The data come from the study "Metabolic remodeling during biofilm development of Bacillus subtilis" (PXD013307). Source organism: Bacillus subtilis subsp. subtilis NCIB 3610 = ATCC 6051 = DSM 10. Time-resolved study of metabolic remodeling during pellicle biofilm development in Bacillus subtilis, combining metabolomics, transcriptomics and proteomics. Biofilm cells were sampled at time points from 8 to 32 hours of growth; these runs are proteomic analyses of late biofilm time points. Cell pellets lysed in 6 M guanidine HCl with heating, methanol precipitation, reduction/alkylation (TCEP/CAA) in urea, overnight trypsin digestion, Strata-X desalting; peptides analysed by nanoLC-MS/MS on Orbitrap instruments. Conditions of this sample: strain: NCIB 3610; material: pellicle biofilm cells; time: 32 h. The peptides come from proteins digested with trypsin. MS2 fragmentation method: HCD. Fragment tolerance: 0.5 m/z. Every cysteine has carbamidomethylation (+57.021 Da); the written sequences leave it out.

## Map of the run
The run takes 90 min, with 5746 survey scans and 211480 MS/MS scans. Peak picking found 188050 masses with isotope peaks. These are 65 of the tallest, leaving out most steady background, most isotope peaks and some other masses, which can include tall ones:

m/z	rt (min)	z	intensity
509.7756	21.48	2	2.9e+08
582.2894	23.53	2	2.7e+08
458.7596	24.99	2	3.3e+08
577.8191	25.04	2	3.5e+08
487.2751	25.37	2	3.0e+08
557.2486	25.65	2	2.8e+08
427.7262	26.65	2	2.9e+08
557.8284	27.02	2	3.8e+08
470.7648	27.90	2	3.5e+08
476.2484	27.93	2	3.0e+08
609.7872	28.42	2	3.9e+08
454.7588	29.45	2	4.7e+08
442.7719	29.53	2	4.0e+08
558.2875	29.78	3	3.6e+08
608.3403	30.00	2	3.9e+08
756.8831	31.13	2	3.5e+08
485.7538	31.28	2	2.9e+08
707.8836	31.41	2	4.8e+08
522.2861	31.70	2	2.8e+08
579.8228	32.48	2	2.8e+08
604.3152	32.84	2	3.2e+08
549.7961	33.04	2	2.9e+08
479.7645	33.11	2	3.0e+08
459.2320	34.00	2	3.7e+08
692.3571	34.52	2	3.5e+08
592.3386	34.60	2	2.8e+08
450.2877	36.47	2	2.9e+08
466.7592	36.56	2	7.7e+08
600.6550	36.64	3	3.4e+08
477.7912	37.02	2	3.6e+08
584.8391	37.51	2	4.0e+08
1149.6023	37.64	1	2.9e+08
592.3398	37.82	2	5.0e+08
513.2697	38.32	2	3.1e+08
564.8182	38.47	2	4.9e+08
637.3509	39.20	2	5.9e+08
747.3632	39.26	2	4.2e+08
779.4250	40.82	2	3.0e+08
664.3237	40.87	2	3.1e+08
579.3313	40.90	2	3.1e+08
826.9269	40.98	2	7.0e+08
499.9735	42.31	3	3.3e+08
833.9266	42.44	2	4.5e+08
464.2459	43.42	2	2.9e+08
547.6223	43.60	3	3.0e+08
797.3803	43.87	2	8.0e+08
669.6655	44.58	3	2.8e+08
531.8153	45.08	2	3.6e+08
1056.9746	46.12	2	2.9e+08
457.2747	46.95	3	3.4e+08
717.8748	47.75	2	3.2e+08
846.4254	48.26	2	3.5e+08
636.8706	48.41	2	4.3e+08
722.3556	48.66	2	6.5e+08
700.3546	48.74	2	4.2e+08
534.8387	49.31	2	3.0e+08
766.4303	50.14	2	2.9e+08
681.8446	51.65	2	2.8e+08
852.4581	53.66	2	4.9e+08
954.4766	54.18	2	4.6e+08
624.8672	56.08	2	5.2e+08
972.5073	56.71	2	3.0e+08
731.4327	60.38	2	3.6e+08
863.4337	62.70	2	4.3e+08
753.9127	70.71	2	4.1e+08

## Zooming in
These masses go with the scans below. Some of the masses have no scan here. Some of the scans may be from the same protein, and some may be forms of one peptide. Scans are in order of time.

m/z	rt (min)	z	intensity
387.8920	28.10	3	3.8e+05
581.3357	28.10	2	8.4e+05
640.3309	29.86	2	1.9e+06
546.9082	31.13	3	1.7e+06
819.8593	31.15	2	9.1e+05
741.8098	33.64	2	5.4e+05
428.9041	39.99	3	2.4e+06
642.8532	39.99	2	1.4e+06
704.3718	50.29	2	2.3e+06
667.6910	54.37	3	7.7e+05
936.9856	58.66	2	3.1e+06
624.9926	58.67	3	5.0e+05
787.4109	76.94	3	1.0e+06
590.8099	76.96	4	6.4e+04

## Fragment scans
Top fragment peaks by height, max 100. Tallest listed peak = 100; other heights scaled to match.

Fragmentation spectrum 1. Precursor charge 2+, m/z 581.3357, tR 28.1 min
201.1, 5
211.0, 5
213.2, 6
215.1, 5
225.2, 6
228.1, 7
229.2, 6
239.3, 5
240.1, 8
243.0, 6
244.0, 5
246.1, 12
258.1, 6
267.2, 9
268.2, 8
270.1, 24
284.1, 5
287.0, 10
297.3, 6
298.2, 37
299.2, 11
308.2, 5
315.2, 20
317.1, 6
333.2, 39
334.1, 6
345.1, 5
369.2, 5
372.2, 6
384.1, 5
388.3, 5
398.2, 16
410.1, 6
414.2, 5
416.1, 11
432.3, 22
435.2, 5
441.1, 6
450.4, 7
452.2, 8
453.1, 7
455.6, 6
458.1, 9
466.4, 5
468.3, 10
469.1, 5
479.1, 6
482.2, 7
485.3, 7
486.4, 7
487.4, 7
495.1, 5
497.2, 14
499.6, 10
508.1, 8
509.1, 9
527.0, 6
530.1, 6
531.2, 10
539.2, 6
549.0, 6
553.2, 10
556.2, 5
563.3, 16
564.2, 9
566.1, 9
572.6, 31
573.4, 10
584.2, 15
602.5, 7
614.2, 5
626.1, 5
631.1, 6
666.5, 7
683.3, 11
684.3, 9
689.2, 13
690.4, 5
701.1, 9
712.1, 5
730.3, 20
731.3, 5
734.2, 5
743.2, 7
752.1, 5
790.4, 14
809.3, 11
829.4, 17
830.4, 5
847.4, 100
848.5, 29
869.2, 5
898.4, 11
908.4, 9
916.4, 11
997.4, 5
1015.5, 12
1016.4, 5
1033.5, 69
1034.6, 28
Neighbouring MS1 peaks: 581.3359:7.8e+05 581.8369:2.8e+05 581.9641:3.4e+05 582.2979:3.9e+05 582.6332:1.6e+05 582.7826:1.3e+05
Putative peptide: KWGTGTVVSVK
P(correct): 99%
Protein: ATP-dependent DNA helicase PcrA (pcrA, O34580)
Annotation: y2+ 246.1, y3+ 333.2, y4+ 432.3, y5+ 531.2, y8+ 790.4, y9+ 847.4, y10+ 1033.5, b3+ 372.2, b7+ 730.3, b8+ 829.4, b9+ 916.4, b10+ 1015.5, y2-H2O+ 228.1, y4-H2O+ 414.2, b6-NH3+ 614.2, b9-H2O+ 898.4, b10-H2O+ 997.4, a2+ 287.0, b2+ or y3-H2O+ 315.2, precursor-H2O++ 572.6, b7+ iso1 731.3, y9+ iso1 848.5, y10+ iso1 1034.6

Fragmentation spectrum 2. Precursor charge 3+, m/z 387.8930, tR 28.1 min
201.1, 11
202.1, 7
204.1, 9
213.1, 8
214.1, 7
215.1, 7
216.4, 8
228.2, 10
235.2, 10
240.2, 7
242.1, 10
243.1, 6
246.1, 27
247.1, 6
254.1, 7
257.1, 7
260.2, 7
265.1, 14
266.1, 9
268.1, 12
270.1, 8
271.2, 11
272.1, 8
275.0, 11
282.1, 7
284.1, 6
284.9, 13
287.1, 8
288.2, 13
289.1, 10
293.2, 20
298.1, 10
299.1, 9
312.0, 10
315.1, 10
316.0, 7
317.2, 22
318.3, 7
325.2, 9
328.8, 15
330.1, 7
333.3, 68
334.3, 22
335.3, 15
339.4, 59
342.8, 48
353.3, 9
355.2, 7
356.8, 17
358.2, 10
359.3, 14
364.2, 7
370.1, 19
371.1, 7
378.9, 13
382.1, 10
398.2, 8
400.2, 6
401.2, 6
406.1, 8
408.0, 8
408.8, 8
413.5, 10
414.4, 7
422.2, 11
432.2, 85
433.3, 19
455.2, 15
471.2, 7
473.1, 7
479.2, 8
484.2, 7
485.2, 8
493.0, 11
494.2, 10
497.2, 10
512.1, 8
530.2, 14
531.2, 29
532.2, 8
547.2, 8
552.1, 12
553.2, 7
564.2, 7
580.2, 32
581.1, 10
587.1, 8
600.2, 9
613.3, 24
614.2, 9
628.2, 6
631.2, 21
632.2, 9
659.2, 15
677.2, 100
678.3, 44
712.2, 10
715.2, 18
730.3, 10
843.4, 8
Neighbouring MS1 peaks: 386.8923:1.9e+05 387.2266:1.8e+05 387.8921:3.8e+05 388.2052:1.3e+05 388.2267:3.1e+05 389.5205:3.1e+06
The same neutral mass as scan 1, in a different charge state and at about the same time. Recurring here: scan 1's b7+, y2+, y3+, y4+ and y5+.
Putative peptide: KWGTGTVVSVK
P(correct): 99%
Protein: ATP-dependent DNA helicase PcrA (pcrA, O34580)
Annotation: y2+ 246.1, y3+ 333.3, y4+ 432.2, y5+ 531.2, b2+ 315.1, b4+ 473.1, b5+ 530.2, b6+ 631.2, b7+ 730.3, b4-H2O+ 455.2, b6-H2O+ 613.3, a2+ 287.1, precursor-H2O+++ 382.1, y4+ iso1 433.3, y5+ iso1 532.2, b6-H2O+ iso1 614.2, b6+ iso1 632.2

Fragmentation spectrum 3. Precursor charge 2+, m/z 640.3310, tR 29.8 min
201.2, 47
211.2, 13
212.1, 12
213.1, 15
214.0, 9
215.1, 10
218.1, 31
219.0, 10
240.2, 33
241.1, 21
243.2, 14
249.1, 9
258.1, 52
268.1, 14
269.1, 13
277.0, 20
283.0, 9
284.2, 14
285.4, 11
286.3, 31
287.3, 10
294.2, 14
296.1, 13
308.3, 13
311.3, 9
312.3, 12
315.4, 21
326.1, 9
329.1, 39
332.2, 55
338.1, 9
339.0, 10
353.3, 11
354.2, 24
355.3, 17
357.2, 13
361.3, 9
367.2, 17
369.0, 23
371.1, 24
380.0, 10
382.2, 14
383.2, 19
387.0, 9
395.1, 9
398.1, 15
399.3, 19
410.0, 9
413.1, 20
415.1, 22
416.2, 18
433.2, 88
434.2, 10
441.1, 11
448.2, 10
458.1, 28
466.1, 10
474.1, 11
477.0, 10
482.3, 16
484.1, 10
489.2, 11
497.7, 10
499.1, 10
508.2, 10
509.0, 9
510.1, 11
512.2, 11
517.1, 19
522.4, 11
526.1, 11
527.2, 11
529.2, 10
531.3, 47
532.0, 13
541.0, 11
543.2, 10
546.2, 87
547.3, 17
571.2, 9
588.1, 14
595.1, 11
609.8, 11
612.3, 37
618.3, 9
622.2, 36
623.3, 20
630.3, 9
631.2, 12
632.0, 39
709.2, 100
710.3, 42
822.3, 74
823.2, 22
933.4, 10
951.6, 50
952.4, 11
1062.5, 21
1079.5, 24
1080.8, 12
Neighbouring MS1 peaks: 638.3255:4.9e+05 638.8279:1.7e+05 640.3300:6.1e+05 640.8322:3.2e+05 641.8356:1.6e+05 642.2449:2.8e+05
Putative peptide: AEQELYLTNAK
P(correct): 99%
Protein: ATP-dependent DNA helicase PcrA (pcrA, O34580)
Annotation: y2+ 218.1, y3+ 332.2, y4+ 433.2, y5+ 546.2, y6+ 709.2, y7+ 822.3, y8+ 951.6, y9+ 1079.5, b3+ 329.1, b4+ 458.1, b5+ 571.2, b9+ 1062.5, y5-NH3+ 529.2, b4-NH3+ 441.1, y4+ iso1 434.2, y5+ iso1 547.3, y6+ iso1 710.3, y7+ iso1 823.2, y8+ iso1 952.4

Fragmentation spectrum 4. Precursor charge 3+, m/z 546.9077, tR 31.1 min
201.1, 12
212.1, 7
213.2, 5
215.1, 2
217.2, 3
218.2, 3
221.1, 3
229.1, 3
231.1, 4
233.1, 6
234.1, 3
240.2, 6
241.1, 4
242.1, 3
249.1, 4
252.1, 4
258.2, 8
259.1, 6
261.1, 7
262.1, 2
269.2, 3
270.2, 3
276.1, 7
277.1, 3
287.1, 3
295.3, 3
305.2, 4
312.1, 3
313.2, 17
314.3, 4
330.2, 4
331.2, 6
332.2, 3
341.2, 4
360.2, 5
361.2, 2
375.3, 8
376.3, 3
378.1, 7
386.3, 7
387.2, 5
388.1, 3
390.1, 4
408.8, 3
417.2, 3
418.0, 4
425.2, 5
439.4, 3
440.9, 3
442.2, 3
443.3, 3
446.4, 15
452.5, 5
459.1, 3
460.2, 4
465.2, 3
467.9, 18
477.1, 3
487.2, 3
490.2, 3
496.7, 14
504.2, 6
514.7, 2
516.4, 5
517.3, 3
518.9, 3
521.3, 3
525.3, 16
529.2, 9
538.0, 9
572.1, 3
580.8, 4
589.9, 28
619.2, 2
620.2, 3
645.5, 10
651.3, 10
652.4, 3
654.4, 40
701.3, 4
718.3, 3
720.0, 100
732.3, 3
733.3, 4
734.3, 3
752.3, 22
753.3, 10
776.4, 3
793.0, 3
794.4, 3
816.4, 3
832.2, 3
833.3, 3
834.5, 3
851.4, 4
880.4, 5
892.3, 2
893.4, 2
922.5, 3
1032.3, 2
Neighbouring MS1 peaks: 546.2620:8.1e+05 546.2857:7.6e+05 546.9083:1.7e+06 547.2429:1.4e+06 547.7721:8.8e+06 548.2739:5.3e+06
Putative peptide: SLMEEAEMEEERR
P(correct): 99%
Protein: ATP-dependent DNA helicase PcrA (pcrA, O34580)
Annotation: y3+ 460.2, y5+ 718.3, y8++ 525.3, y9++ 589.9, y10++ 654.4, y11++ 720.0, b2+ 201.1, y2-H2O+ 313.2

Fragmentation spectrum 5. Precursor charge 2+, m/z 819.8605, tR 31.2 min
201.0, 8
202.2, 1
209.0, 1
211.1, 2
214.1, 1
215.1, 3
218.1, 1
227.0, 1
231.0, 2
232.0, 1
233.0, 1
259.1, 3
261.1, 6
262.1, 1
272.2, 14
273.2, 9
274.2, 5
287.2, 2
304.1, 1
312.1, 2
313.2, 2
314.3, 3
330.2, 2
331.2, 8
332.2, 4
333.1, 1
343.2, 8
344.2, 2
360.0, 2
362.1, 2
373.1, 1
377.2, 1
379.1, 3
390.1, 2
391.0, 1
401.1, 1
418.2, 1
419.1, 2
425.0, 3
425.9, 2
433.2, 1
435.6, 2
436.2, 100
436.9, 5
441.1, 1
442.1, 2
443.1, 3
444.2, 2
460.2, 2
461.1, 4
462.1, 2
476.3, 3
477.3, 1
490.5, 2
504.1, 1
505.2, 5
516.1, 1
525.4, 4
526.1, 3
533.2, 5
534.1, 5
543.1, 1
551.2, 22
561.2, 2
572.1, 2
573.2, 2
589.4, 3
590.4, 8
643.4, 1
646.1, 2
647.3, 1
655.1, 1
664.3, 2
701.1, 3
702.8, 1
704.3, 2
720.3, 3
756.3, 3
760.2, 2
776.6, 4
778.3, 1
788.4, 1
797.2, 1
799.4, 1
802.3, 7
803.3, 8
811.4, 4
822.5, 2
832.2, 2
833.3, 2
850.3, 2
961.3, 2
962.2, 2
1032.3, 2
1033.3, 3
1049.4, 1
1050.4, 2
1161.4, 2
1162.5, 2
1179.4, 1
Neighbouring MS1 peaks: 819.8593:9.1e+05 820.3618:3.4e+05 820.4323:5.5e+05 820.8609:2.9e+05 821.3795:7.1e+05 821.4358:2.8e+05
Putative peptide: SLMEEAEMEEERR
P(correct): 99%
Protein: ATP-dependent DNA helicase PcrA (pcrA, O34580)
Annotation: y2+ 331.2, y4+ 589.4, y8++ 525.4, y12++ 776.6, b2+ 201.0, b4+ 461.1

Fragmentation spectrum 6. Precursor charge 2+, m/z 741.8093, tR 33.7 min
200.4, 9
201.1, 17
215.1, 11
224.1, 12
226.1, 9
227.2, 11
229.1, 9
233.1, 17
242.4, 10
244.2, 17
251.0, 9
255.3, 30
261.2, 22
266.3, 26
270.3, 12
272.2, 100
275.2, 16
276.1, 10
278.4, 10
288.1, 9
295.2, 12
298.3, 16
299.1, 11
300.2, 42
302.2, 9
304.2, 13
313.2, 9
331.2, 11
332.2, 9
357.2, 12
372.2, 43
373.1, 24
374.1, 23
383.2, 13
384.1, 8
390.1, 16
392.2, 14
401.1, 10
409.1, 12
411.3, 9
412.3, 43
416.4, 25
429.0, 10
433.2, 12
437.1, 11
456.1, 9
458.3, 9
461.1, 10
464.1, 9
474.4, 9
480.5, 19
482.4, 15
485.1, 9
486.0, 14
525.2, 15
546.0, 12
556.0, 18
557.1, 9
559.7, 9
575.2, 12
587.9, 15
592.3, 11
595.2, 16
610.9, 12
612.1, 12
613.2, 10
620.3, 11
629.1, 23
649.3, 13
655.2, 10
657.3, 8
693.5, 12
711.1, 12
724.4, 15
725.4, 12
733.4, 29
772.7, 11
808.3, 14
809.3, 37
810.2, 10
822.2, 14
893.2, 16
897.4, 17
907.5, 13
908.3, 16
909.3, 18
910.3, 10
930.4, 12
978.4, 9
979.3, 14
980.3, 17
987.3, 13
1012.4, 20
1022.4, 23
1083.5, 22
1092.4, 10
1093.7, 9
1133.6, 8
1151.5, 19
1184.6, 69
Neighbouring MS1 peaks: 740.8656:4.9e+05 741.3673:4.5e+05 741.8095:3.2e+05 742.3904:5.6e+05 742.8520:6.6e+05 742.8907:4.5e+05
Against scan 5, this peptide measures about 156.10 Da lighter. Shared peaks include that scan's b2+ and b4+. Shifted by that mass: scan 5's y4+ to 433.2 (y3+ here).
Putative peptide: SLMEEAEMEEER
P(correct): 90%
Protein: ATP-dependent DNA helicase PcrA (pcrA, O34580)
Annotation: y3+ 433.2, y6+ 822.2, y7+ 893.2, y8+ 1022.4, y9+ 1151.5, b2+ 201.1, b4+ 461.1, y2+ or a3+ 304.2

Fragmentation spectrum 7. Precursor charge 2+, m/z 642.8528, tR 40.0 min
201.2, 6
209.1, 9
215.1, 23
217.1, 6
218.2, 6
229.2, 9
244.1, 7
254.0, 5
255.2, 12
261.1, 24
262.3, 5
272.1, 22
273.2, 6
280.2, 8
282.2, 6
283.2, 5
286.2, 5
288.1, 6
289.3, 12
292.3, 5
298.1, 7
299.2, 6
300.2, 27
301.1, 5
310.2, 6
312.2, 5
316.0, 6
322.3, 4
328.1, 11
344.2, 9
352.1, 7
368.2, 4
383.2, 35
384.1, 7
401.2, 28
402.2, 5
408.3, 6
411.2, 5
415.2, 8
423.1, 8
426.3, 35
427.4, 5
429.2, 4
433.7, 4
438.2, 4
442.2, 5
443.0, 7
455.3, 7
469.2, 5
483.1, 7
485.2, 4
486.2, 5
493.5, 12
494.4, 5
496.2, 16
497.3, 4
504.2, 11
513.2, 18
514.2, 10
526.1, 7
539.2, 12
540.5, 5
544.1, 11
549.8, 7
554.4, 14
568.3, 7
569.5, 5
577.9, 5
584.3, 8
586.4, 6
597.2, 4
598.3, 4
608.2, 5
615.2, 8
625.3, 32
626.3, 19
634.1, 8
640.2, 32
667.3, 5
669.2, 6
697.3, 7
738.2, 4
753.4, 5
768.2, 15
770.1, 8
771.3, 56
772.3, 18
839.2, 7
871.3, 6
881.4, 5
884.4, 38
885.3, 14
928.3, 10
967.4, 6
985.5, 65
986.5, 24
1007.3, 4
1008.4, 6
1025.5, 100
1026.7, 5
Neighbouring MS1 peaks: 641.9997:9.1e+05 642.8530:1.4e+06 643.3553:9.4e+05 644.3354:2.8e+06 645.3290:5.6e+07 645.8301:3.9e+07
Putative peptide: DAITLMTLHAAK
P(correct): 99%
Protein: ATP-dependent DNA helicase PcrA (pcrA, O34580)
Annotation: y3+ 289.3, y4+ 426.3, y5+ 539.2, y6+ 640.2, y7+ 771.3, y8+ 884.4, y9+ 985.5, y9++ 493.5, b3+ 300.2, b4+ 401.2, y7-H2O+ 753.4, b3-H2O+ 282.2, b4-H2O+ 383.2, b5-H2O+ 496.2, a5+ 486.2, a3+ or y3-NH3+ 272.1, b4-H2O+ iso1 384.1, b4+ iso1 402.2, y4+ iso1 427.4, b5-H2O+ iso1 497.3, y7+ iso1 772.3, y8+ iso1 885.3, y9+ iso1 986.5

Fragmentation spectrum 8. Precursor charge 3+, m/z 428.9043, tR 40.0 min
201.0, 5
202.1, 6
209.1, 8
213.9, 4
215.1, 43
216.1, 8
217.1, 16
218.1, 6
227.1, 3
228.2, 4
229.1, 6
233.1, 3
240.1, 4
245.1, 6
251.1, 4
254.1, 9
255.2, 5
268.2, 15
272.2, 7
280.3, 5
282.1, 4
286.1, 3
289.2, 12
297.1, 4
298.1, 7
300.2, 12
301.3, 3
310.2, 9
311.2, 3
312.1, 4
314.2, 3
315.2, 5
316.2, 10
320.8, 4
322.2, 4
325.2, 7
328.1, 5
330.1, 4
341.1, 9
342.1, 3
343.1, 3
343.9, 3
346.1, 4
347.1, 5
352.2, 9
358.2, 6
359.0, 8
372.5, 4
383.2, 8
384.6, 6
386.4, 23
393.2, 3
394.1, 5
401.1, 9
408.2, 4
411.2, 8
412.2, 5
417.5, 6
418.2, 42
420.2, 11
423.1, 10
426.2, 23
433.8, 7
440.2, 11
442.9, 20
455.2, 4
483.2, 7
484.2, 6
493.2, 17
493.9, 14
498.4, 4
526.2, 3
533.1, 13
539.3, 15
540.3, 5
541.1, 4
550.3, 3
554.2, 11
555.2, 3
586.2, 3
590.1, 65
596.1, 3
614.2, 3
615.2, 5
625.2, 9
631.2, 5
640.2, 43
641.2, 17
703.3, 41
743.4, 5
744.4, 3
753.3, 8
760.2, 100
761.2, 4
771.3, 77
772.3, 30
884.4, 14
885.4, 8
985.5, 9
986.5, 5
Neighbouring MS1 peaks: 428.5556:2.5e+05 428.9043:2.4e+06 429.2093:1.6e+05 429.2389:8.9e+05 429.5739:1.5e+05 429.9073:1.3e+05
The same neutral mass as scan 7, in a different charge state and at about the same time. Recurring here: that scan's y3+, y4+, y5+, y6+, y7+, y8+, y9+ and y9++.
Putative peptide: DAITLMTLHAAK
P(correct): 99%
Protein: ATP-dependent DNA helicase PcrA (pcrA, O34580)
Annotation: y3+ 289.2, y4+ 426.2, y5+ 539.3, y6+ 640.2, y7+ 771.3, y7++ 386.4, y8+ 884.4, y8++ 442.9, y9+ 985.5, y9++ 493.2, b3+ 300.2, b4+ 401.1, precursor-H2O+++ 423.1, y5+ iso1 540.3, y6+ iso1 641.2, y7+ iso1 772.3, y8+ iso1 885.4, y9+ iso1 986.5

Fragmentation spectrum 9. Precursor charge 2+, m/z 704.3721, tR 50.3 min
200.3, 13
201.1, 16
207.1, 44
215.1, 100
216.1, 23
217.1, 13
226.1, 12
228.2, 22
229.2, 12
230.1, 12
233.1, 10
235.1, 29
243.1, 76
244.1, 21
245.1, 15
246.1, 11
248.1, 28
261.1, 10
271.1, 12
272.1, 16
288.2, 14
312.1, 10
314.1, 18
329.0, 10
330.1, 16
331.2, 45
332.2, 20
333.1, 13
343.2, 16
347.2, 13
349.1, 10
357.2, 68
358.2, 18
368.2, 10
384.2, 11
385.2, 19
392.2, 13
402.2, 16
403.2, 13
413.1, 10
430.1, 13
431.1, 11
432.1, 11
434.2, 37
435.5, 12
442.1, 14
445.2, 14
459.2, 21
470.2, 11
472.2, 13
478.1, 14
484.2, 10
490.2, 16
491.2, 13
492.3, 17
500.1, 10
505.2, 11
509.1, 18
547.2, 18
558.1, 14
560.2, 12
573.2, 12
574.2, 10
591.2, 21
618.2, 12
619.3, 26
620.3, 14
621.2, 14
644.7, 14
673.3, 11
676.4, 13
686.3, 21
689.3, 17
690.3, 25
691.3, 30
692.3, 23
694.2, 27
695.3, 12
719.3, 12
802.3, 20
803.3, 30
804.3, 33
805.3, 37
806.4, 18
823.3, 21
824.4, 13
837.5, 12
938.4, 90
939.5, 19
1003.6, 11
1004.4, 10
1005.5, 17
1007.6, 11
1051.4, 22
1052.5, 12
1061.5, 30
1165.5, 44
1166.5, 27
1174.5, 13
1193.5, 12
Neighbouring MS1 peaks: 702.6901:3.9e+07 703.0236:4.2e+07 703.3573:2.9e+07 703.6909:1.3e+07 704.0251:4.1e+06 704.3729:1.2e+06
Putative peptide: LENIDEFLSVTK
P(correct): 99%
Protein: ATP-dependent DNA helicase PcrA (pcrA, O34580)
Annotation: y2+ 248.1, y3+ 347.2, y4+ 434.2, y5+ 547.2, y7+ 823.3, y8+ 938.4, y9+ 1051.4, y10+ 1165.5, b2+ 243.1, b3+ 357.2, b4+ 470.2, b9+ 1061.5, a2+ 215.1, b3+ iso1 358.2, y7+ iso1 824.4, y8+ iso1 939.5, y9+ iso1 1052.5, y10+ iso1 1166.5

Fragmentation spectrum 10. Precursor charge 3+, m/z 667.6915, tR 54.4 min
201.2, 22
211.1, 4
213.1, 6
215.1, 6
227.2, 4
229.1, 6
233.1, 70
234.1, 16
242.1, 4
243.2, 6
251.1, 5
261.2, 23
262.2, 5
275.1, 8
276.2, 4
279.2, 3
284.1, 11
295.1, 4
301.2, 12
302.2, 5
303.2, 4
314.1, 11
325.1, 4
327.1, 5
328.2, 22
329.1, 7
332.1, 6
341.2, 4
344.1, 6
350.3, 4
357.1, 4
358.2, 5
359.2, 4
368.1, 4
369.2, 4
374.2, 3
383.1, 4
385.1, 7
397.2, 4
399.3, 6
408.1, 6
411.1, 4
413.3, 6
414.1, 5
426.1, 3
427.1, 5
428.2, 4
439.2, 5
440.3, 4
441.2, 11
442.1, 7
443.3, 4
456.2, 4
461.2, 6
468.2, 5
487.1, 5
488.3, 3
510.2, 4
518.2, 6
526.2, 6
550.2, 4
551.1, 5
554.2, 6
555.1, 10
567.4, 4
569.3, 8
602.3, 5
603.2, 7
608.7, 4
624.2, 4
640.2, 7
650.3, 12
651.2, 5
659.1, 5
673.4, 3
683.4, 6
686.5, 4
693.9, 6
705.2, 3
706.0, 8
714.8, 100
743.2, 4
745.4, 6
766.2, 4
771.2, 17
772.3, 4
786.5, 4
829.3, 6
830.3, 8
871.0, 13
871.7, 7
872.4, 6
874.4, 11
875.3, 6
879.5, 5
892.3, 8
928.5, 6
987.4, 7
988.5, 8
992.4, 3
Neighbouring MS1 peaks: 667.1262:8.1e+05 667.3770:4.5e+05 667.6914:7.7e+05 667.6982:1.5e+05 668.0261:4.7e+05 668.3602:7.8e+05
Putative peptide: FIAEIPDDLLENLNEKK
P(correct): 99%
Protein: ATP-dependent DNA helicase PcrA (pcrA, O34580)
Annotation: y2+ 275.1, y4+ 518.2, y6+ 745.4, y7+ 874.4, y8+ 987.4, y12++ 714.8, y13++ 771.2, y15++ 871.0, b2+ 261.2, b3+ 332.1, b4+ 461.2, b3-H2O+ 314.1, b10-H2O++ 555.1, a2+ 233.1, y7+ iso1 875.3

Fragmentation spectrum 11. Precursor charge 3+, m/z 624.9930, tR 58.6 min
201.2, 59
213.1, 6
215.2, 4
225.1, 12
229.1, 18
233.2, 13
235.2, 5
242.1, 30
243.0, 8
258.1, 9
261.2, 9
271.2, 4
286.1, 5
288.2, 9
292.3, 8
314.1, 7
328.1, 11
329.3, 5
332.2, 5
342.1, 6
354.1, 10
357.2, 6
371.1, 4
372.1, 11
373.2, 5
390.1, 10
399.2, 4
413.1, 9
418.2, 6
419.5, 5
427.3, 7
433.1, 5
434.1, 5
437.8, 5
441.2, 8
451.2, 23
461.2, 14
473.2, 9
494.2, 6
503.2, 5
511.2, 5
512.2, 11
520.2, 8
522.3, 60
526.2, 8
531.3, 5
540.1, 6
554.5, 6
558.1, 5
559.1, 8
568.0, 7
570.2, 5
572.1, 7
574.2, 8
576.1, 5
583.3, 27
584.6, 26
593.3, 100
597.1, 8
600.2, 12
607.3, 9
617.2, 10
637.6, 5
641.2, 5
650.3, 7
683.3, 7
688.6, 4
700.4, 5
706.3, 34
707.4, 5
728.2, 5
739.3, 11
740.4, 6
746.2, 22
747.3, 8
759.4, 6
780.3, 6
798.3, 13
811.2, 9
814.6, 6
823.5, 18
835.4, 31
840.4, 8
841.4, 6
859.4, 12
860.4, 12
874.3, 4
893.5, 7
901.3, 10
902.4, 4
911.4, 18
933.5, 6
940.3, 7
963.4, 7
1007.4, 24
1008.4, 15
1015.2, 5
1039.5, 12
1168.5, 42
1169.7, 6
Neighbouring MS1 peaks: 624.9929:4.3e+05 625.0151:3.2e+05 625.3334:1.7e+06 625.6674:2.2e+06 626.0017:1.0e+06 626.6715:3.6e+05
Relative to scan 10, the neutral mass is about 128.10 Da lighter. Recurring here: that scan's b2+, b3+ and b4+. Shifted by that mass, divided by the ion's charge: scan 10's y4+ to 390.1 (y3+ here), y6+ to 617.2 (y5+ here), y7+ to 746.2 (y6+ here), y8+ to 859.4 (y7+ here), y12++ to 650.3 (y11++ here).
Putative peptide: FIAEIPDDLLENLNEK
P(correct): 99%
Protein: ATP-dependent DNA helicase PcrA (pcrA, O34580)
Annotation: y3+ 390.1, y4+ 503.2, y5+ 617.2, y6+ 746.2, y7+ 859.4, y11++ 650.3, b2+ 261.2, b3+ 332.2, b4+ 461.2, b5+ 574.2, b8+ 901.3, b8++ 451.2, y2-H2O+ 258.1, y3-H2O+ 372.1, a2+ 233.2, y6+ iso1 747.3, b8+ iso1 902.4

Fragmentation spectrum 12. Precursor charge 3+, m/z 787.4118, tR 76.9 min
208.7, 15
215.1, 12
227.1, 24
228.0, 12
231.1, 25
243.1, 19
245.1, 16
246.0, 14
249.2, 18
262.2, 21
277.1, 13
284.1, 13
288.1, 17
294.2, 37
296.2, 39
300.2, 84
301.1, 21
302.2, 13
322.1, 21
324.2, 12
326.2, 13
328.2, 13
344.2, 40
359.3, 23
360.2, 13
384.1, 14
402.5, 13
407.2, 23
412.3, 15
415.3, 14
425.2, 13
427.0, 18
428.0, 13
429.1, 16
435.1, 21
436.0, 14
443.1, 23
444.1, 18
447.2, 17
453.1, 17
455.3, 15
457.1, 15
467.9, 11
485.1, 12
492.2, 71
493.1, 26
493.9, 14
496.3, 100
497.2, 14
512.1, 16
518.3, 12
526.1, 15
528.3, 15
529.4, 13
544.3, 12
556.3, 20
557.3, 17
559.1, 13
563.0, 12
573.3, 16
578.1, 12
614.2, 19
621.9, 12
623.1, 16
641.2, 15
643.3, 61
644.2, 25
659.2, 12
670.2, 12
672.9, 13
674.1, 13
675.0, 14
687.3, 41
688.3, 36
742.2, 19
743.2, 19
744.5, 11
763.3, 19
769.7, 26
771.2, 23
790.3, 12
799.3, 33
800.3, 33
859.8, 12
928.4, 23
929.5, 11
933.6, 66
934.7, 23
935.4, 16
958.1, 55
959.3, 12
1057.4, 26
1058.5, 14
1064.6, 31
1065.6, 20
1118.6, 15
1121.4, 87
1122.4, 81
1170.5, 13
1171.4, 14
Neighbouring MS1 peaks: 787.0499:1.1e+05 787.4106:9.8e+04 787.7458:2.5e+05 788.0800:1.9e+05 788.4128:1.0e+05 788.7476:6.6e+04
Putative peptide: GLEFPVVFLMGLEEGVFPHSR
P(correct): 99%
Protein: ATP-dependent DNA helicase PcrA (pcrA, O34580)
Annotation: y2+ 262.2, y4+ 496.3, y7+ 799.3, y8+ 928.4, y9+ 1057.4, y10+ 1170.5, b3+ 300.2, b4+ 447.2, b5+ 544.3, y2-NH3+ 245.1, y5+ or b6+ 643.3, y4+ iso1 497.2, y8+ iso1 929.5, y9+ iso1 1058.5

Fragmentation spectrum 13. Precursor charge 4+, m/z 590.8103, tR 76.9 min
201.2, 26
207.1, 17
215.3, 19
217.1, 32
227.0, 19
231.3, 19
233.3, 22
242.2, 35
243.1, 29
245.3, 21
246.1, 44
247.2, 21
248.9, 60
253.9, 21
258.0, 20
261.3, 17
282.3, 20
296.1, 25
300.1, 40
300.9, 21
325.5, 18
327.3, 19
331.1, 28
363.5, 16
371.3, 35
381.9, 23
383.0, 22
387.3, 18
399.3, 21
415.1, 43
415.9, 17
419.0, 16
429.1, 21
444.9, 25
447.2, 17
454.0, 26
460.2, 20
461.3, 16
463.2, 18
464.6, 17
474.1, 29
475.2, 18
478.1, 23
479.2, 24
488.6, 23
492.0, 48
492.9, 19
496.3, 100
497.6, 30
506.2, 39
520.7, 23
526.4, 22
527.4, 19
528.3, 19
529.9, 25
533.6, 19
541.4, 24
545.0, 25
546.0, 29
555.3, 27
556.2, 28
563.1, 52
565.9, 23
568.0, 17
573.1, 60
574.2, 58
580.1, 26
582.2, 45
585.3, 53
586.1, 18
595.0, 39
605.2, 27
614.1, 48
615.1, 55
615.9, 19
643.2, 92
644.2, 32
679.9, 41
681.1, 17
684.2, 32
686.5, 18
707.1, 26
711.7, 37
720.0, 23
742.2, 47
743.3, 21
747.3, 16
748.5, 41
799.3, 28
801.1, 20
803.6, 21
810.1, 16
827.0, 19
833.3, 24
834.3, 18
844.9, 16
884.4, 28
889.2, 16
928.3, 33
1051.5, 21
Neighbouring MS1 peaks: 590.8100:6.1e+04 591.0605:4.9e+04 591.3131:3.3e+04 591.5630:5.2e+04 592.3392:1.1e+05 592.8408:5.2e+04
Same neutral mass as scan 12, in a different charge state and at about the same time. Recurring here: scan 12's b3+, b4+, y4+, y7+ and y8+.
Putative peptide: GLEFPVVFLMGLEEGVFPHSR
P(correct): 99%
Protein: ATP-dependent DNA helicase PcrA (pcrA, O34580)
Annotation: y4+ 496.3, y6+ 742.2, y7+ 799.3, y8+ 928.3, y11++ 614.1, y12++ 679.9, b3+ 300.1, b4+ 447.2, y4-H2O+ 478.1, b4-H2O+ 429.1, y5+ or b6+ 643.2, y14++ or b15++ 810.1, y6+ iso1 743.3

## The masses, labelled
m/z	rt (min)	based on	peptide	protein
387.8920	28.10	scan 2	KWGTGTVVSVK	pcrA
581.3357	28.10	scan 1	KWGTGTVVSVK	pcrA
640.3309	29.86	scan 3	AEQELYLTNAK	pcrA
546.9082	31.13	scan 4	SLMEEAEMEEERR	pcrA
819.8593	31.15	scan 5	SLMEEAEMEEERR	pcrA
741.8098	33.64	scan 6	SLMEEAEMEEER	pcrA
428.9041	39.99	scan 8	DAITLMTLHAAK	pcrA
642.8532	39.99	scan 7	DAITLMTLHAAK	pcrA
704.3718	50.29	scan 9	LENIDEFLSVTK	pcrA
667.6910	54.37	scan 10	FIAEIPDDLLENLNEKK	pcrA
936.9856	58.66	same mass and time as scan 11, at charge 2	FIAEIPDDLLENLNEK	pcrA
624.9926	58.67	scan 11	FIAEIPDDLLENLNEK	pcrA
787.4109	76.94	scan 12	GLEFPVVFLMGLEEGVFPHSR	pcrA
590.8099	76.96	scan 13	GLEFPVVFLMGLEEGVFPHSR	pcrA

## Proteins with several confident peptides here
- Scans 1, 2, 3, 4, 5, 6, 7, 8, 9, 10, 11, 12 and 13: 9 peptides of ATP-dependent DNA helicase PcrA (pcrA, O34580). These scans cover residues 509-520, 558-603, 612-622, 638-654 and 698-708 of its 739 residues.